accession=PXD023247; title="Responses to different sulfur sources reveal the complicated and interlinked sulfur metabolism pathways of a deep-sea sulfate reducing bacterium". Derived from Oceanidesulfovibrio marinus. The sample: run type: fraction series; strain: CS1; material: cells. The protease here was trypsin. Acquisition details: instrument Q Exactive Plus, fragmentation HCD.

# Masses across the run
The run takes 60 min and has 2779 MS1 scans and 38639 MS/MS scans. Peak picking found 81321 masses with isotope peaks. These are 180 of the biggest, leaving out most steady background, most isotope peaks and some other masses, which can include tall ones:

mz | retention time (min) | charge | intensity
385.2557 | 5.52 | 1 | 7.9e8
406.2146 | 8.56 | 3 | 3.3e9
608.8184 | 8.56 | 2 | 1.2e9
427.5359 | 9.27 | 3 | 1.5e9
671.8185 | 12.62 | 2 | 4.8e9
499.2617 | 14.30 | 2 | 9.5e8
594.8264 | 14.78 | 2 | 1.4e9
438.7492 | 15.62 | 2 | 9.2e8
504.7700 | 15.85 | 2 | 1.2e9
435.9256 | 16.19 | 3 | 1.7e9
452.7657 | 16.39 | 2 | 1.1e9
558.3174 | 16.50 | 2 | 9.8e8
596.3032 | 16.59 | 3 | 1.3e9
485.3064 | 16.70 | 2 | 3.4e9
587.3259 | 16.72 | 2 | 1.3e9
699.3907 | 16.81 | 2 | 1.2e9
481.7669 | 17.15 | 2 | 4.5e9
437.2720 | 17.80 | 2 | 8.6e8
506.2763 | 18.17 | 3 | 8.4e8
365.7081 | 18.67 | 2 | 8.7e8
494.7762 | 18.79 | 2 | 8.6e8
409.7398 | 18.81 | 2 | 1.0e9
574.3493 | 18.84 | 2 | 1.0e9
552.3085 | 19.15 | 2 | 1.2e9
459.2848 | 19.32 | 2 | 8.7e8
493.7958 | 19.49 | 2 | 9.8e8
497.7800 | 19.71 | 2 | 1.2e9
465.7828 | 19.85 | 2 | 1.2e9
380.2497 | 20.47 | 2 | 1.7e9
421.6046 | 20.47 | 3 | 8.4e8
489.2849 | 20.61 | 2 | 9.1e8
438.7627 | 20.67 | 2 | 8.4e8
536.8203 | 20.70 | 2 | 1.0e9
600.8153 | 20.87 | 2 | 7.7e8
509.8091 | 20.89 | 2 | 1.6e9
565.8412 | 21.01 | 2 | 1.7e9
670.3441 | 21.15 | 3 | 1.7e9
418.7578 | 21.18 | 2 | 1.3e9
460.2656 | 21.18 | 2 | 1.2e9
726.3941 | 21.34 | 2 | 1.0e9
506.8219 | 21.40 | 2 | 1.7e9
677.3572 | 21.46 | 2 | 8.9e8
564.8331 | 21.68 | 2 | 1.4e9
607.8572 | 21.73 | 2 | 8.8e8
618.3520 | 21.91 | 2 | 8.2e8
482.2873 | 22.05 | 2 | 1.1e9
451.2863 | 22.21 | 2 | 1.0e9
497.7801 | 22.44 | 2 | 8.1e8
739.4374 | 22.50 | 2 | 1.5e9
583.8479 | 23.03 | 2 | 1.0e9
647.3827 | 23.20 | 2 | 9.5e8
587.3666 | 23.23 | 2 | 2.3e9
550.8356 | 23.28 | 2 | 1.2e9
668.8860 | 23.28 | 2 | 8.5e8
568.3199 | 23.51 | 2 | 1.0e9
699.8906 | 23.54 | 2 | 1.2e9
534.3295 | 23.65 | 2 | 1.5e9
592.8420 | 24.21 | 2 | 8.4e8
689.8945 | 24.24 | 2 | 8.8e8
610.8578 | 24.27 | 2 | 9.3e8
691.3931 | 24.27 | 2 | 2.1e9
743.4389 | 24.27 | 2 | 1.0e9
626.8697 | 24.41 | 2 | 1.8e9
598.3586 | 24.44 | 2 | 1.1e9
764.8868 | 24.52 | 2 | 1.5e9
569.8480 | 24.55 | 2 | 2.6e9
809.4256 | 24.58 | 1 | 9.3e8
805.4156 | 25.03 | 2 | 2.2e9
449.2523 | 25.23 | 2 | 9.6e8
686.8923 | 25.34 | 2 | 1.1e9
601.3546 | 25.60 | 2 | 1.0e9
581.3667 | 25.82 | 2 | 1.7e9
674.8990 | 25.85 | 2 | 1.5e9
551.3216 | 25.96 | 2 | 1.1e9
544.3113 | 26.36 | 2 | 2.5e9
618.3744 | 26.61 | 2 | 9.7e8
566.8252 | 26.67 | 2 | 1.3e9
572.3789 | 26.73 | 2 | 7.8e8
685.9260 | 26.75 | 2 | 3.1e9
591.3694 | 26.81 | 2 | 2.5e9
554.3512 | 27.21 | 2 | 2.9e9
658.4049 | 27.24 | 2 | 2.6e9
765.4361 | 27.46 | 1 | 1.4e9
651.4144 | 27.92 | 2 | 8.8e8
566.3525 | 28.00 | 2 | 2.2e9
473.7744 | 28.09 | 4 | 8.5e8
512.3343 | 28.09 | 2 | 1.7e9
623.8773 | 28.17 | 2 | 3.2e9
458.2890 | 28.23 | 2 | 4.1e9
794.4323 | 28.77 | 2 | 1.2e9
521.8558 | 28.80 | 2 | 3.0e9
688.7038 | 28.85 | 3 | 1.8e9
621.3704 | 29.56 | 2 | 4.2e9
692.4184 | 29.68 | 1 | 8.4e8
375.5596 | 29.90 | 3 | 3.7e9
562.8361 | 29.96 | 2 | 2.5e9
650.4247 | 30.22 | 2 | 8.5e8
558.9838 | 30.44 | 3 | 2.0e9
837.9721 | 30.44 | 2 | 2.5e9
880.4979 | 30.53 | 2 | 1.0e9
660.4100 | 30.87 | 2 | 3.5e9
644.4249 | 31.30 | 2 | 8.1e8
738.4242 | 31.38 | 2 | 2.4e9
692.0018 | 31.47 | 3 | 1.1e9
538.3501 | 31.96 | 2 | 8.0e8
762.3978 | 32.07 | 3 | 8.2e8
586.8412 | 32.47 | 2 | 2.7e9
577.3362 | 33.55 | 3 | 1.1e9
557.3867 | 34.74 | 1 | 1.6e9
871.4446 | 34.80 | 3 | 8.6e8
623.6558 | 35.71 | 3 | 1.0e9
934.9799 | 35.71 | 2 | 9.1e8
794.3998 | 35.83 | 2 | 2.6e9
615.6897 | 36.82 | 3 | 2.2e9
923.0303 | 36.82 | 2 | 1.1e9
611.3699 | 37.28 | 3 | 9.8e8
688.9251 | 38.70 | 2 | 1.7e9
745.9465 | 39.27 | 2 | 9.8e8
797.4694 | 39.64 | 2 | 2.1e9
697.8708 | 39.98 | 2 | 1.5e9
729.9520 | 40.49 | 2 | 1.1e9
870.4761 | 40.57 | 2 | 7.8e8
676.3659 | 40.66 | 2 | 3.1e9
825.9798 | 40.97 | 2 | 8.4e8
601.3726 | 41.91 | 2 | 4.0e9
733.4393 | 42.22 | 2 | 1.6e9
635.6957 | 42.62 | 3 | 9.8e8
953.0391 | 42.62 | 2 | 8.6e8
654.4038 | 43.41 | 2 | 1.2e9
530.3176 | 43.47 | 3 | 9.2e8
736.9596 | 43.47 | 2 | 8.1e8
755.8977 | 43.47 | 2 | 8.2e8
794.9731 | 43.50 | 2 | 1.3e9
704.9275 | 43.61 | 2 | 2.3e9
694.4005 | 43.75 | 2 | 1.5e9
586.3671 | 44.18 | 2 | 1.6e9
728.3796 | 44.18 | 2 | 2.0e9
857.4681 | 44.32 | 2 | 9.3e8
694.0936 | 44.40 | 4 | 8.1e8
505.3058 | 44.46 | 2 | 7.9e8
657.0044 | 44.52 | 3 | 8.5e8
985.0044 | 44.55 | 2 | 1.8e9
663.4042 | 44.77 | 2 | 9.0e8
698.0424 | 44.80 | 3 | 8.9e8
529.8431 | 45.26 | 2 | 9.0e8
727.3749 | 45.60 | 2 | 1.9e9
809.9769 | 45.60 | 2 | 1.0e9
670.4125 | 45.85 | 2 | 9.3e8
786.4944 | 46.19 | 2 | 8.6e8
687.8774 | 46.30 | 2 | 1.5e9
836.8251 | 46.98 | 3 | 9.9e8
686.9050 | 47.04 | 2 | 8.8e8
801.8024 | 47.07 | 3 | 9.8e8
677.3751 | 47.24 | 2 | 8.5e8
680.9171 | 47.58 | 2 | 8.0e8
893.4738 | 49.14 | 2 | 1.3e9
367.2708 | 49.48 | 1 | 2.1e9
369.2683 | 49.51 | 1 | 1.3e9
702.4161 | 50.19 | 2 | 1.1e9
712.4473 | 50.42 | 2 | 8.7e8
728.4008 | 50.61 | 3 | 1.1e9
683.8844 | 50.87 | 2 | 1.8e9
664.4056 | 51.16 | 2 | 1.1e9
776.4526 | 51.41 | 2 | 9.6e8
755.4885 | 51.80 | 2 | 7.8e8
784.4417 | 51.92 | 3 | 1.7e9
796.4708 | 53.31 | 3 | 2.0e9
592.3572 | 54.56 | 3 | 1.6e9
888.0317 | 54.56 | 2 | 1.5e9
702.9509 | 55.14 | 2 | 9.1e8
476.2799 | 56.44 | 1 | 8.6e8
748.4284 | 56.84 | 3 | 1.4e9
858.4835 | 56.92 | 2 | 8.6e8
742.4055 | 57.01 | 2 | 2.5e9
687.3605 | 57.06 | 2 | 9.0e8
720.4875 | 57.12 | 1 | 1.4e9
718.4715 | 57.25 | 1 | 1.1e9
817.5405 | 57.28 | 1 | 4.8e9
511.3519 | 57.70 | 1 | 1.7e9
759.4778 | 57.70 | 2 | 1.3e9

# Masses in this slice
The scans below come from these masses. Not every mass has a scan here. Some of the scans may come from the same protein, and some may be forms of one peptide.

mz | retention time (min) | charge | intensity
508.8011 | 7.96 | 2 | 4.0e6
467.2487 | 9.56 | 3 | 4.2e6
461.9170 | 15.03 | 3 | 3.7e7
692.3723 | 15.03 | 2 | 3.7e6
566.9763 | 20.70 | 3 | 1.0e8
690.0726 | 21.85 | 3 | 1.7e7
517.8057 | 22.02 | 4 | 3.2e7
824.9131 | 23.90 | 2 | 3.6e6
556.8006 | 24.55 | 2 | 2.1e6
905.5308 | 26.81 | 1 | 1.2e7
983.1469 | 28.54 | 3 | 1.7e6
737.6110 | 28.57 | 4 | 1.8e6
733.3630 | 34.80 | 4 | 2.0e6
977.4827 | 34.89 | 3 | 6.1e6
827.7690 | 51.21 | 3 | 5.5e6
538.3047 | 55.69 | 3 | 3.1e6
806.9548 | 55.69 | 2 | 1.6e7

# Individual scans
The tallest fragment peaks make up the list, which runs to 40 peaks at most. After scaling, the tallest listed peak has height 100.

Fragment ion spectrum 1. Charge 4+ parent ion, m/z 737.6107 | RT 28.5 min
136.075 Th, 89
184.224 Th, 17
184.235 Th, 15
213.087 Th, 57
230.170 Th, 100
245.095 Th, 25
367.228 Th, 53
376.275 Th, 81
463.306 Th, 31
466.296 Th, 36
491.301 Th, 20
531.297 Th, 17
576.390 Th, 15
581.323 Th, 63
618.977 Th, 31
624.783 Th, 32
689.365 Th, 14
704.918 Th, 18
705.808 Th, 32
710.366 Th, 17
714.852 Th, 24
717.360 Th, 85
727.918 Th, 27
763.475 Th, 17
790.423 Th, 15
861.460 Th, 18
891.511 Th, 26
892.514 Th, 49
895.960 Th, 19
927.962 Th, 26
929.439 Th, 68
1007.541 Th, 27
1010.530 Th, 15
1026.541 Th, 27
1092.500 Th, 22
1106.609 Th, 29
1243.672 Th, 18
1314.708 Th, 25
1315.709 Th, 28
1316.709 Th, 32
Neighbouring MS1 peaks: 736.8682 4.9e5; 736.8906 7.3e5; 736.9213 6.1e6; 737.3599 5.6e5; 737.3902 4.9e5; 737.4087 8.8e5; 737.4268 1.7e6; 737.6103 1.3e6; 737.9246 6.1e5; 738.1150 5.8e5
Annotation: 376.275 y1 | 491.301 y2 | 790.423 y5 | 861.460 y6 | 927.962 y14^2+ | 618.977 y14^3+ | 531.297 b3 | 717.360 b5 | 929.439 b7 | 1092.500 b8 | 895.960 y14-64^2+ | 689.365 a5 | 136.075 imm Y | 230.170 cleaved tag
Best candidate: [TMT6plex]-TAEGEPDYPM[Oxidation]IQEIHEAGNQDK[TMT6plex] selected as M+1 (prob. 0.85)

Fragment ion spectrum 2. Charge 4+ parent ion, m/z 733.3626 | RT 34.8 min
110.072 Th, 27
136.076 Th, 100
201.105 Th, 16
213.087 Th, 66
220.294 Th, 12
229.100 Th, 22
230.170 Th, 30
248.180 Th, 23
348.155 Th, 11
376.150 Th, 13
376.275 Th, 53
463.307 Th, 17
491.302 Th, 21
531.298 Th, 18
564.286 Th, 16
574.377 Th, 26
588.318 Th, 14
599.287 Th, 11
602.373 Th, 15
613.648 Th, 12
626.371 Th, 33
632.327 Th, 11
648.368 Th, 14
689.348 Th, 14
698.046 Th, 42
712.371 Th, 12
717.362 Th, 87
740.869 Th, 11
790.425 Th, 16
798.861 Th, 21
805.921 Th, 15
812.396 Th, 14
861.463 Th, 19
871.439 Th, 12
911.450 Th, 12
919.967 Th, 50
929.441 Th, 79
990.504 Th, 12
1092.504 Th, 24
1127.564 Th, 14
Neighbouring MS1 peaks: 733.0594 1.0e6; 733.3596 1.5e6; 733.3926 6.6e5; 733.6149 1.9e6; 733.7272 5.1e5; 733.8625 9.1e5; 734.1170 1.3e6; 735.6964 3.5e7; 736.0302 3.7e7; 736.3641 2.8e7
Annotation: 376.275 y1 | 491.302 y2 | 790.425 y5 | 861.463 y6 | 990.504 y7 | 1127.564 y8 | 564.286 y8^2+ | 805.921 y12^2+ | 871.439 y13^2+ | 919.967 y14^2+ | 613.648 y14^3+ | 531.298 b3 | 588.318 b4 | 717.362 b5 | 929.441 b7 | 1092.504 b8 | 740.869 y11-17^2+ | 911.450 y14-17^2+ | 201.105 int(PM-28) | 213.087 int(PD) | 229.100 int(PM) | 376.150 int(PDY) | 599.287 int(PMIQE) | 712.371 int(PMIQEI) | 110.072 imm H | 136.076 imm Y | 230.170 cleaved tag
Best candidate: [TMT6plex]-TAEGEPDYPMIQEIHEAGNQDK[TMT6plex] (prob. 0.99)

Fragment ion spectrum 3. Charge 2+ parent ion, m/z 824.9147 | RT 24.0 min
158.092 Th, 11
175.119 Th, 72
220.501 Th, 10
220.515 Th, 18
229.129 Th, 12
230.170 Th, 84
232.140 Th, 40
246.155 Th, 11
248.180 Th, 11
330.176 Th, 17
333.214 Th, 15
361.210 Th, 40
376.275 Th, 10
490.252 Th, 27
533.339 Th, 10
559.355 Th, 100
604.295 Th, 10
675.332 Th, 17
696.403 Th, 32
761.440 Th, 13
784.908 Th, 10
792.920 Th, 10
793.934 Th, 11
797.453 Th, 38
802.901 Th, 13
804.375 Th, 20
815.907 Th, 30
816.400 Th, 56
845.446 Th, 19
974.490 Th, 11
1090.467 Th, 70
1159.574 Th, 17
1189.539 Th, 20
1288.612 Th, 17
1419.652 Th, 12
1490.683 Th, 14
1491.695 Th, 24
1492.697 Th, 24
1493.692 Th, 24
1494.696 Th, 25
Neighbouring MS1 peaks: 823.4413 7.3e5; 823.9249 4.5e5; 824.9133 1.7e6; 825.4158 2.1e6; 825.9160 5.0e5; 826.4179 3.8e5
Annotation: 175.119 y1 | 246.155 y2 | 559.355 y5 | 845.446 y8 | 974.490 y9 | 1159.574 y11 | 1288.612 y12 | 361.210 b1 | 490.252 b2 | 604.295 b3 | 675.332 b4 | 804.375 b5 | 1090.467 b8 | 1189.539 b9 | 158.092 y1-17 | 229.129 y2-17 | 330.176 y3-17 | 333.214 a1 | 815.907 p-18^2+ | 816.400 p-17^2+ | 230.170 cleaved tag
Best candidate: [TMT6plex]-MENAENGDVLTAR (prob. 0.99)

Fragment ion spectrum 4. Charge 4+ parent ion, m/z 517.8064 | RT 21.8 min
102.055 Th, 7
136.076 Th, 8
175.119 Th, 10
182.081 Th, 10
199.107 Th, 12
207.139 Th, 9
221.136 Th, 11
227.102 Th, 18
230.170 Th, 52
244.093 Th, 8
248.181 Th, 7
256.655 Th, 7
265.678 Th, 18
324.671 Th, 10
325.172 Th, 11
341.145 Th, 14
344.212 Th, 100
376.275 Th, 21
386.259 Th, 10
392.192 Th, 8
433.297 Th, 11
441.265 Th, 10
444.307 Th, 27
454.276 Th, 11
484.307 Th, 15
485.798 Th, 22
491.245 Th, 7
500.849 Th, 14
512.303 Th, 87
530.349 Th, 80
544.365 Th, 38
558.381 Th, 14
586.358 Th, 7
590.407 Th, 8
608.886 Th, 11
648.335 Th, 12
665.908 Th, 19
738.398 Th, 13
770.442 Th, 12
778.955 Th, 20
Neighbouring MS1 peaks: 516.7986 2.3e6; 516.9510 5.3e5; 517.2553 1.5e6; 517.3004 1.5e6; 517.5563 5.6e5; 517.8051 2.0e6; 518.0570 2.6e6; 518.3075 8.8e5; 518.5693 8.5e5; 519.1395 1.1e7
Annotation: 376.275 y1 | 433.297 y2 | 530.349 y3 | 265.678 y3^2+ | 444.307 y4^2+ | 500.849 y5^2+ | 544.365 y6^2+ | 608.886 y7^2+ | 665.908 y8^2+ | 778.955 y10^2+ | 344.212 b1 | 441.265 b2 | 512.303 b3 | 738.398 b5 | 770.442 y10-17^2+ | 484.307 a3 | 199.107 int(PE-28) | 227.102 int(PE) | 244.093 int(EN) | 341.145 int(PEN) | 558.381 int(SLK[TMT6plex]) | 102.055 imm E | 230.170 cleaved tag
Best candidate: [TMT6plex]-NPAPENESLK[TMT6plex]PGK[TMT6plex] (prob. 0.99)

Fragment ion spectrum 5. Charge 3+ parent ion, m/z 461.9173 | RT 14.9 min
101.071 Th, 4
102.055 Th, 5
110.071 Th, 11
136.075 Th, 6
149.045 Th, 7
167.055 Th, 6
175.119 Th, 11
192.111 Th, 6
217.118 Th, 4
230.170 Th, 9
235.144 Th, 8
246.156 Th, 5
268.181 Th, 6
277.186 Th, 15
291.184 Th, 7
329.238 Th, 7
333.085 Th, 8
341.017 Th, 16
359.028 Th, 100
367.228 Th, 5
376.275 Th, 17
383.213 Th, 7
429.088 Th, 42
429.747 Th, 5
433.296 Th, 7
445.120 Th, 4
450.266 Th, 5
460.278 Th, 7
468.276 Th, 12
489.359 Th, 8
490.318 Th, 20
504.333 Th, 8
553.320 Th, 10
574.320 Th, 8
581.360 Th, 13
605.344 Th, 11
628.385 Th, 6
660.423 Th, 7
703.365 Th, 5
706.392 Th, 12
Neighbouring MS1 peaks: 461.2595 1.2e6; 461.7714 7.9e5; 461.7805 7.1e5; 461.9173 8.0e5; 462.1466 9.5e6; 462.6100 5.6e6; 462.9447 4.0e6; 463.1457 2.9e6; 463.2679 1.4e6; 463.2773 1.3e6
Annotation: 175.119 y1 | 246.156 y2 | 383.213 y3 | 192.111 y3^2+ | 553.320 y5 | 329.238 b1 | 460.278 b2 | 574.320 b3 | 703.365 b4 | 101.071 imm Q | 102.055 imm E | 110.071 imm H | 230.170 cleaved tag
Best candidate: [TMT6plex]-VMNEQGLHAR (prob. 0.99)

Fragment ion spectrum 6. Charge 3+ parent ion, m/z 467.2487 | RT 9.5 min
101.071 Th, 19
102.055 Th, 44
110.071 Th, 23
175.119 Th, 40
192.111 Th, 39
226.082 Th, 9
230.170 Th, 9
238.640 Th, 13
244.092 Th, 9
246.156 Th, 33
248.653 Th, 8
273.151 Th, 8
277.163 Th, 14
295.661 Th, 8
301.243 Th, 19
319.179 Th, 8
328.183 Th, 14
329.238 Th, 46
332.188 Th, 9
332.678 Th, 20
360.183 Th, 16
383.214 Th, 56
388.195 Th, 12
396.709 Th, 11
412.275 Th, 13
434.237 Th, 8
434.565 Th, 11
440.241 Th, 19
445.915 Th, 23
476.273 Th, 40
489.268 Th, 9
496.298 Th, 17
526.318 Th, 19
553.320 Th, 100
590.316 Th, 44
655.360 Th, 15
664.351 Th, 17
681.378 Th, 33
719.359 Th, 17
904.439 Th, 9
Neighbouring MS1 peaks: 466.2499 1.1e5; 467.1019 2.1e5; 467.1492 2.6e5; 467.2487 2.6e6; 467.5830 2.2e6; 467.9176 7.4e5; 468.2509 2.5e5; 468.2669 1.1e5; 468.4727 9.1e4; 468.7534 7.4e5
Relative to scan 5, this peptide measures about 15.99 Da heavier. The peaks in common include scan 5's b1, y1, y2, y3, y3^2+ and y5. Moved by the same mass: that scan's b2 to 476.273, b3 to 590.316, b4 to 719.359.
Annotation: 175.119 y1 | 246.156 y2 | 383.214 y3 | 192.111 y3^2+ | 496.298 y4 | 248.653 y4^2+ | 553.320 y5 | 277.163 y5^2+ | 681.378 y6 | 329.238 b1 | 476.273 b2 | 590.316 b3 | 719.359 b4 | 904.439 b6 | 664.351 y6-17 | 332.678 y6-17^2+ | 396.709 y7-18^2+ | 412.275 b2-64 | 526.318 b3-64 | 655.360 b4-64 | 301.243 a1 | 445.915 p-64^3+ | 226.082 int(NE-18) | 244.092 int(NE) | 101.071 imm Q | 102.055 imm E | 110.071 imm H | 230.170 cleaved tag
Best candidate: [TMT6plex]-VM[Oxidation]NEQGLHAR (prob. 0.99)

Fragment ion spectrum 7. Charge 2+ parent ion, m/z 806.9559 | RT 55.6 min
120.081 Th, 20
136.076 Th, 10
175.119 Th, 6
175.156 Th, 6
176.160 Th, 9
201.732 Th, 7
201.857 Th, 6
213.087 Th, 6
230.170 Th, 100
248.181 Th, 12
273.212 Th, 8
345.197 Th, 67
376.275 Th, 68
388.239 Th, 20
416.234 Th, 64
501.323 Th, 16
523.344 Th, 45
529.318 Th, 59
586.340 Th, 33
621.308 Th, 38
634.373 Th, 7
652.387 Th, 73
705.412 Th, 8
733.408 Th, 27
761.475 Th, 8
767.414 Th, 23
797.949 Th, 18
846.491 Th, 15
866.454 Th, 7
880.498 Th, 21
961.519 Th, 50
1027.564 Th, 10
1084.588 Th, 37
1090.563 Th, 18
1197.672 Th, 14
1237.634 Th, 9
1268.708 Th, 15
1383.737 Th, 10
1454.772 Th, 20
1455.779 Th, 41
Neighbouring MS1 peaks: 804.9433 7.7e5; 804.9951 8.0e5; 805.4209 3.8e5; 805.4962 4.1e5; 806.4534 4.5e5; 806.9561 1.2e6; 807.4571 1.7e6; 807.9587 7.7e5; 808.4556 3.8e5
Annotation: 376.275 y1 | 523.344 y2 | 652.387 y3 | 767.414 y4 | 880.498 y5 | 1027.564 y6 | 1084.588 y7 | 1197.672 y8 | 1268.708 y9 | 345.197 b1 | 416.234 b2 | 529.318 b3 | 586.340 b4 | 733.408 b5 | 846.491 b6 | 961.519 b7 | 1090.563 b8 | 1237.634 b9 | 634.373 y3-18 | 388.239 a2 | 501.323 a3 | 705.412 a5 | 797.949 p-18^2+ | 120.081 imm F | 230.170 cleaved tag
Best candidate: [TMT6plex]-DALGFLDEFK[TMT6plex] (prob. 0.99)

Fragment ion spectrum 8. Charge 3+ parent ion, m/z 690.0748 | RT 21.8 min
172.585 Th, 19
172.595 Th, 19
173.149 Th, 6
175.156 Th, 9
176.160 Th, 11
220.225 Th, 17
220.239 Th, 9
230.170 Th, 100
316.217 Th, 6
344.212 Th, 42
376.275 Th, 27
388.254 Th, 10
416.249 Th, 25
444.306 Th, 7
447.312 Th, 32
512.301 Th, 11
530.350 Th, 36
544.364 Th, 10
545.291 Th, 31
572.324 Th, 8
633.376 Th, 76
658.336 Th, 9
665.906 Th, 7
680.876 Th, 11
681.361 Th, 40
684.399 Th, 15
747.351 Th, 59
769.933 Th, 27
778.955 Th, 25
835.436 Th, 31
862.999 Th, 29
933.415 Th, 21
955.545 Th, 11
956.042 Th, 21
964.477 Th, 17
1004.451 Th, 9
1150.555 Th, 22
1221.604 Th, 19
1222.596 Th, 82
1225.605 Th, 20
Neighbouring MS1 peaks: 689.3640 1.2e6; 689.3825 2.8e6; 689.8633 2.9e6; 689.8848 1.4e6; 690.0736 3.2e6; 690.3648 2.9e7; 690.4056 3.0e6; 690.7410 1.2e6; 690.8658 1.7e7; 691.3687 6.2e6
The same neutral mass as scan 4, at another charge and at about the same time. Shared peaks include that scan's b1, b3, y1, y3, y4^2+, y6^2+, y8^2+ and y10^2+.
Annotation: 376.275 y1 | 530.350 y3 | 444.306 y4^2+ | 544.364 y6^2+ | 665.906 y8^2+ | 778.955 y10^2+ | 862.999 y12^2+ | 344.212 b1 | 512.301 b3 | 769.933 b10^2+ | 316.217 a1 | 684.399 p-17^3+ | 230.170 cleaved tag
Best candidate: [TMT6plex]-NPAPENESLK[TMT6plex]PGK[TMT6plex] (prob. 0.99)

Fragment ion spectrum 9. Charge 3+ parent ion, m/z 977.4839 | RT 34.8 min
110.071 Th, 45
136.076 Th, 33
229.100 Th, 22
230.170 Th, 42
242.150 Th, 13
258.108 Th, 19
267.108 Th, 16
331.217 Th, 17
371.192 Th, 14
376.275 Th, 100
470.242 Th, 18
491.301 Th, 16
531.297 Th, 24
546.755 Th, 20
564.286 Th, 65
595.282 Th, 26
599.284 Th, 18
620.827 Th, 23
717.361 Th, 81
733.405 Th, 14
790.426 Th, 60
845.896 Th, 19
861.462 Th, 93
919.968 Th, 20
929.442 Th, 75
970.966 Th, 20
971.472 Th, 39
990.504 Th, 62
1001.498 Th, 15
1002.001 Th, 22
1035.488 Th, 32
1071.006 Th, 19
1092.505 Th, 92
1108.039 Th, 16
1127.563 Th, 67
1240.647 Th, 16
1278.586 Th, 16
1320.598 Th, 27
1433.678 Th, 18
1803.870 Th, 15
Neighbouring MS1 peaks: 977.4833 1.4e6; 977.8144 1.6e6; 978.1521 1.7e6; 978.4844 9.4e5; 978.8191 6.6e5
Same neutral mass as scan 2, at another charge and at about the same time. The peaks in common include scan 2's y1, y2, y5, y6, y7, y8, y8^2+ and y14^2+.
Annotation: 376.275 y1 | 491.301 y2 | 733.405 y4 | 790.426 y5 | 861.462 y6 | 990.504 y7 | 1127.563 y8 | 564.286 y8^2+ | 1240.647 y9 | 620.827 y9^2+ | 919.968 y14^2+ | 1001.498 y15^2+ | 331.217 b1 | 531.297 b3 | 717.361 b5 | 929.442 b7 | 1092.505 b8 | 1320.598 b10 | 1433.678 b11 | 1803.870 b14 | 970.966 b15^2+ | 1035.488 b16^2+ | 1071.006 b17^2+ | 971.472 p-18^3+ | 229.100 int(PM) | 242.150 int(IQ) | 258.108 int(QE) | 267.108 int(HE) | 371.192 int(IQE) | 470.242 int(PMIQ) | 599.284 int(PMIQE) | 110.071 imm H | 136.076 imm Y | 230.170 cleaved tag | 1002.001 y15^2+ isotope
Best candidate: [TMT6plex]-TAEGEPDYPMIQEIHEAGNQDK[TMT6plex] (prob. 0.99)

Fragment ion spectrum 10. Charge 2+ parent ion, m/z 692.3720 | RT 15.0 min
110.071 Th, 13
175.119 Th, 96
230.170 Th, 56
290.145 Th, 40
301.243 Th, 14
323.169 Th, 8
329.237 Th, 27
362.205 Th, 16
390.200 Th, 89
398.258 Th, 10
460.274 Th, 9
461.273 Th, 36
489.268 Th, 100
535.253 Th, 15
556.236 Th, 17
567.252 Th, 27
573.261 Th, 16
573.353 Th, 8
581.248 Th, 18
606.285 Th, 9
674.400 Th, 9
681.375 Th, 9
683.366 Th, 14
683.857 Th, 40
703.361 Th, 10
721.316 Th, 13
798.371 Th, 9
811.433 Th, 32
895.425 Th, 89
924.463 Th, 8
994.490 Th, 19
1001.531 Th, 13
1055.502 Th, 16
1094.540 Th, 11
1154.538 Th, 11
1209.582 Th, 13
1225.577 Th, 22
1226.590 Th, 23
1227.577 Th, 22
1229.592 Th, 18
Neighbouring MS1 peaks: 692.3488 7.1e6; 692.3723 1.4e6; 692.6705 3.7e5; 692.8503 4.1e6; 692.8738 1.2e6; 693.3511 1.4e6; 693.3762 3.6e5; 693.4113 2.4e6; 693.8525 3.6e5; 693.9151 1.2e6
Same neutral mass as scan 5, in a different charge state and at about the same time. Recurring here: that scan's b1, b2, b4 and y1.
Annotation: 175.119 y1 | 681.375 y6 | 924.463 y8 | 1055.502 y9 | 329.237 b1 | 460.274 b2 | 703.361 b4 | 1001.531 b7 | 301.243 a1 | 683.366 p-18^2+ | 683.857 p-17^2+ | 110.071 imm H | 230.170 cleaved tag
Best candidate: [TMT6plex]-VMNEQGLHAR (prob. 0.99)

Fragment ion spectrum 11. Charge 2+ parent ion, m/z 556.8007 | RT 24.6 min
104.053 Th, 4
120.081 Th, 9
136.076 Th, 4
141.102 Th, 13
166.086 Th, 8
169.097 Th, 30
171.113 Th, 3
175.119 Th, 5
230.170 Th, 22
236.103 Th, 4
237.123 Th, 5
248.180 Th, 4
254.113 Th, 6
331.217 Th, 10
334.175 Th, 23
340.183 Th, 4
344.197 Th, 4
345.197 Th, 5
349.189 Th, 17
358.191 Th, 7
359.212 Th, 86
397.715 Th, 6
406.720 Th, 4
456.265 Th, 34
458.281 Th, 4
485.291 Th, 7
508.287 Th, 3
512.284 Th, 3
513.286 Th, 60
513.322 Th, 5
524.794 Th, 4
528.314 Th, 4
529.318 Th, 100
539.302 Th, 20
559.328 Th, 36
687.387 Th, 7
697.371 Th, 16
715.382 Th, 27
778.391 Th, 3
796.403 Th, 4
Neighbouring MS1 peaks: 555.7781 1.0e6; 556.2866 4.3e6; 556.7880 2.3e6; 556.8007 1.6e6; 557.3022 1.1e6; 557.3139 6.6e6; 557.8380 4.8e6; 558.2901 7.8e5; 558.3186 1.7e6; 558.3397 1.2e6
Annotation: 175.119 y1 | 508.287 y4 | 136.076 imm Y | 230.170 cleaved tag
Best candidate: [TMT6plex]-YPDGYLR (prob. 0.90)

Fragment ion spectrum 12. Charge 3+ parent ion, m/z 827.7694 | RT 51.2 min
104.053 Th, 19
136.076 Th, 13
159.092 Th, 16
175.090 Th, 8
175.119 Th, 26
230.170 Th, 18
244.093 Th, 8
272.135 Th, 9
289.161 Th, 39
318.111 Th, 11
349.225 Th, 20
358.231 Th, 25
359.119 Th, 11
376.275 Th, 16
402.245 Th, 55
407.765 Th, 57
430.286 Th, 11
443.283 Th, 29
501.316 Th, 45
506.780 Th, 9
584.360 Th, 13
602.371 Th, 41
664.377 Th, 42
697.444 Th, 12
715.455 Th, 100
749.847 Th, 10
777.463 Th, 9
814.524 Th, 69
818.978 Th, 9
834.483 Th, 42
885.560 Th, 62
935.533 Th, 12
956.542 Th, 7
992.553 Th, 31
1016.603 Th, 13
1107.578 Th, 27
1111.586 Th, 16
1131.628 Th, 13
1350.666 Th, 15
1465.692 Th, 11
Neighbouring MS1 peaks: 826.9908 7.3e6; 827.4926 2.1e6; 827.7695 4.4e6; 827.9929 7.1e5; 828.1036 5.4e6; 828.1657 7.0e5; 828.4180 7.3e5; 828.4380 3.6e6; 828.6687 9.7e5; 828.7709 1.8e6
Annotation: 175.119 y1 | 289.161 y2 | 402.245 y3 | 664.377 y5 | 777.463 y6 | 834.483 y7 | 935.533 y8 | 992.553 y9 | 1107.578 y10 | 1350.666 y13 | 1465.692 y14 | 430.286 b2 | 602.371 b4 | 715.455 b5 | 814.524 b6 | 885.560 b7 | 1016.603 b8 | 1131.628 b9 | 272.135 y2-17 | 584.360 b4-18 | 697.444 b5-18 | 244.093 int(GGE) | 318.111 int(AMD) | 359.119 int(DGGE) | 104.053 imm M | 136.076 imm Y | 230.170 cleaved tag
Best candidate: [TMT6plex]-TVATLVAMDGGEDGTGLYVLNR (prob. 0.99)

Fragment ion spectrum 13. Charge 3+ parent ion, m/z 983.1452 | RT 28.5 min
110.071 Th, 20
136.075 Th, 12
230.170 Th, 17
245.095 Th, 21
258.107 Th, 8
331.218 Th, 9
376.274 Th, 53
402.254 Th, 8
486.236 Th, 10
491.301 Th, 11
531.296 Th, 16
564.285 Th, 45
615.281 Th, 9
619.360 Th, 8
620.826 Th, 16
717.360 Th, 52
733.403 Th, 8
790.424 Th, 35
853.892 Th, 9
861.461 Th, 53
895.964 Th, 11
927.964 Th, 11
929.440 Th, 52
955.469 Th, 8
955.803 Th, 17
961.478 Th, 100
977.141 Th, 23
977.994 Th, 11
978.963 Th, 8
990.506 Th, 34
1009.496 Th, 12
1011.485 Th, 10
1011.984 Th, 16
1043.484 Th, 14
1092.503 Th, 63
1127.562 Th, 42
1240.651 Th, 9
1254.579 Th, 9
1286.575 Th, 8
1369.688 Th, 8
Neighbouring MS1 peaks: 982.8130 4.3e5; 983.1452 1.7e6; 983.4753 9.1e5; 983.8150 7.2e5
Annotation: 376.274 y1 | 491.301 y2 | 619.360 y3 | 733.403 y4 | 790.424 y5 | 861.461 y6 | 990.506 y7 | 1127.562 y8 | 564.285 y8^2+ | 1240.651 y9 | 620.826 y9^2+ | 1369.688 y10 | 927.964 y14^2+ | 1009.496 y15^2+ | 331.218 b1 | 402.254 b2 | 531.296 b3 | 717.360 b5 | 929.440 b7 | 1092.503 b8 | 978.963 b15^2+ | 1043.484 b16^2+ | 895.964 y14-64^2+ | 961.478 p-64^3+ | 977.141 p-17^3+ | 245.095 int(PM[Oxidation]) | 258.107 int(QE) | 486.236 int(PM[Oxidation]IQ) | 615.281 int(PM[Oxidation]IQE) | 110.071 imm H | 136.075 imm Y | 230.170 cleaved tag
Best candidate: [TMT6plex]-TAEGEPDYPM[Oxidation]IQEIHEAGNQDK[TMT6plex] selected as M+1 (prob. 0.98)

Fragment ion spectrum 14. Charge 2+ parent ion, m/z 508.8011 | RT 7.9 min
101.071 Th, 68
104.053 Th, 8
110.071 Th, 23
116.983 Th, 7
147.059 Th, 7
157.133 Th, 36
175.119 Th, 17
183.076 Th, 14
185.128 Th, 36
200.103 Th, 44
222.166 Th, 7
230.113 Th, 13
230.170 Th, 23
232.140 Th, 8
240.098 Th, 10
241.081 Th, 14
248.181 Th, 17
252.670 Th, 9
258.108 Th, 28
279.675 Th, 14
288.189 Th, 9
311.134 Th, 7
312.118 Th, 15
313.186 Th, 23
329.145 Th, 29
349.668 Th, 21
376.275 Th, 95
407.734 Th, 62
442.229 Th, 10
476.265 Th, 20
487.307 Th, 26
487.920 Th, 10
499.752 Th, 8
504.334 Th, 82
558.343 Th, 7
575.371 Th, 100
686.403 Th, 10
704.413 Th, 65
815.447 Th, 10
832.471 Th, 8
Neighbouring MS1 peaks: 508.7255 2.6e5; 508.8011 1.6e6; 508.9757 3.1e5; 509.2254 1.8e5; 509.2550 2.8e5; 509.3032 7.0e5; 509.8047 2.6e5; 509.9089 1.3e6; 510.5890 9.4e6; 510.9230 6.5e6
Annotation: 376.275 y1 | 504.334 y2 | 575.371 y3 | 704.413 y4 | 832.471 y5 | 185.128 b2 | 313.186 b3 | 442.229 b4 | 487.307 y2-17 | 558.343 y3-17 | 686.403 y4-18 | 815.447 y5-17 | 407.734 y5-18^2+ | 157.133 a2 | 200.103 int(AQ) | 230.113 int(QE-28) | 240.098 int(QE-18) | 258.108 int(QE) | 311.134 int(AQE-18) | 329.145 int(AQE) | 101.071 imm Q | 230.170 cleaved tag
Best candidate: LAQEAQK[TMT6plex] (prob. 0.99)

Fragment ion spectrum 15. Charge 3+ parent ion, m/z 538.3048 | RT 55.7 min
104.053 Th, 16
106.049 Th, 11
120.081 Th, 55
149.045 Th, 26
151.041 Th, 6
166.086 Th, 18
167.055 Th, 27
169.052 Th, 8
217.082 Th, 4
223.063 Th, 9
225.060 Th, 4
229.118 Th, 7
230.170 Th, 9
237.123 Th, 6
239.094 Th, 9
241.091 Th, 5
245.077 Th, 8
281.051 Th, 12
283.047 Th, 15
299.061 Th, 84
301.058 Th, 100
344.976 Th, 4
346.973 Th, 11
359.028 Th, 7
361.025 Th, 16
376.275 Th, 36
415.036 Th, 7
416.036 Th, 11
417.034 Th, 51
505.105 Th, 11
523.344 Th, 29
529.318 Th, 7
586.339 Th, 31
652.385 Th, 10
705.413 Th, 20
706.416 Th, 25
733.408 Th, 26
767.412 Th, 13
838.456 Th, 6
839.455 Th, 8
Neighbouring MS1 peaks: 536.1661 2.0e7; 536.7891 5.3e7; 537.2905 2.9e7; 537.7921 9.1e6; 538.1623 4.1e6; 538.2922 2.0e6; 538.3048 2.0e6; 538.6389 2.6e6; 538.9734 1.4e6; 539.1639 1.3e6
The same neutral mass as scan 7, in a different charge state and at about the same time. Shared peaks include scan 7's b3, b4, b5, y1, y2, y3 and y4.
Annotation: 376.275 y1 | 523.344 y2 | 652.385 y3 | 767.412 y4 | 529.318 b3 | 586.339 b4 | 733.408 b5 | 705.413 a5 | 120.081 imm F | 230.170 cleaved tag
Best candidate: [TMT6plex]-DALGFLDEFK[TMT6plex] (prob. 0.99)

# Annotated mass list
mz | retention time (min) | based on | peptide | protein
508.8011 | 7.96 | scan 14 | LAQEAQK[TMT6plex] | HPr family phosphocarrier protein (A0A6P1ZLJ2)
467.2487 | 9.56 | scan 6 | [TMT6plex]-VM[Oxidation]NEQGLHAR | HPr family phosphocarrier protein (A0A6P1ZLJ2)
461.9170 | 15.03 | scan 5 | [TMT6plex]-VMNEQGLHAR | HPr family phosphocarrier protein (A0A6P1ZLJ2)
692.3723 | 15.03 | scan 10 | [TMT6plex]-VMNEQGLHAR | HPr family phosphocarrier protein (A0A6P1ZLJ2)
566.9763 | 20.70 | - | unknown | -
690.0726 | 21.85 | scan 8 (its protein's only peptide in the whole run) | [TMT6plex]-NPAPENESLK[TMT6plex]PGK[TMT6plex] | Bacterial Pleckstrin homology domain-containing protein (A0A6P1Z9W7) (rests on one peptide)
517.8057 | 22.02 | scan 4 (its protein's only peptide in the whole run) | [TMT6plex]-NPAPENESLK[TMT6plex]PGK[TMT6plex] | Bacterial Pleckstrin homology domain-containing protein (A0A6P1Z9W7) (rests on one peptide)
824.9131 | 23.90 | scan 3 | [TMT6plex]-MENAENGDVLTAR | HPr family phosphocarrier protein (A0A6P1ZLJ2)
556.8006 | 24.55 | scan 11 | [TMT6plex]-YPDGYLR | SagB/ThcOx family dehydrogenase (A0ABX6NFF8)
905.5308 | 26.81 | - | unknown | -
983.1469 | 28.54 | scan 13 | [TMT6plex]-TAEGEPDYPM[Oxidation]IQEIHEAGNQDK[TMT6plex] selected as M+1 | SagB/ThcOx family dehydrogenase (A0ABX6NFF8)
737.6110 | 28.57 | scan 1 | [TMT6plex]-TAEGEPDYPM[Oxidation]IQEIHEAGNQDK[TMT6plex] selected as M+1 | SagB/ThcOx family dehydrogenase (A0ABX6NFF8)
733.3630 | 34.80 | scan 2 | [TMT6plex]-TAEGEPDYPMIQEIHEAGNQDK[TMT6plex] | SagB/ThcOx family dehydrogenase (A0ABX6NFF8)
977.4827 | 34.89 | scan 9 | [TMT6plex]-TAEGEPDYPMIQEIHEAGNQDK[TMT6plex] | SagB/ThcOx family dehydrogenase (A0ABX6NFF8)
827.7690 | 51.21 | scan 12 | [TMT6plex]-TVATLVAMDGGEDGTGLYVLNR | SagB/ThcOx family dehydrogenase (A0ABX6NFF8)
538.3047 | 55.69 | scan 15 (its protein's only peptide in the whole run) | [TMT6plex]-DALGFLDEFK[TMT6plex] | Glycosyltransferase family 9 protein (A0ABX6NJQ9) (rests on one peptide)
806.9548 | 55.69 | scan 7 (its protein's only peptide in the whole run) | [TMT6plex]-DALGFLDEFK[TMT6plex] | Glycosyltransferase family 9 protein (A0ABX6NJQ9) (rests on one peptide)

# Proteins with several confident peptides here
- Scans 1, 2, 9, 11, 12 and 13: 3 peptides of SagB/ThcOx family dehydrogenase (E8L03_08870, A0ABX6NFF8). These scans cover residues 268-289, 373-394 and 409-415 of its 519 residues.
- Scans 3, 5, 6, 10 and 14: 3 peptides of HPr family phosphocarrier protein (DQK91_00150, A0A6P1ZLJ2). These scans cover residues 8-20, 25-34 and 39-45 of its 106 residues.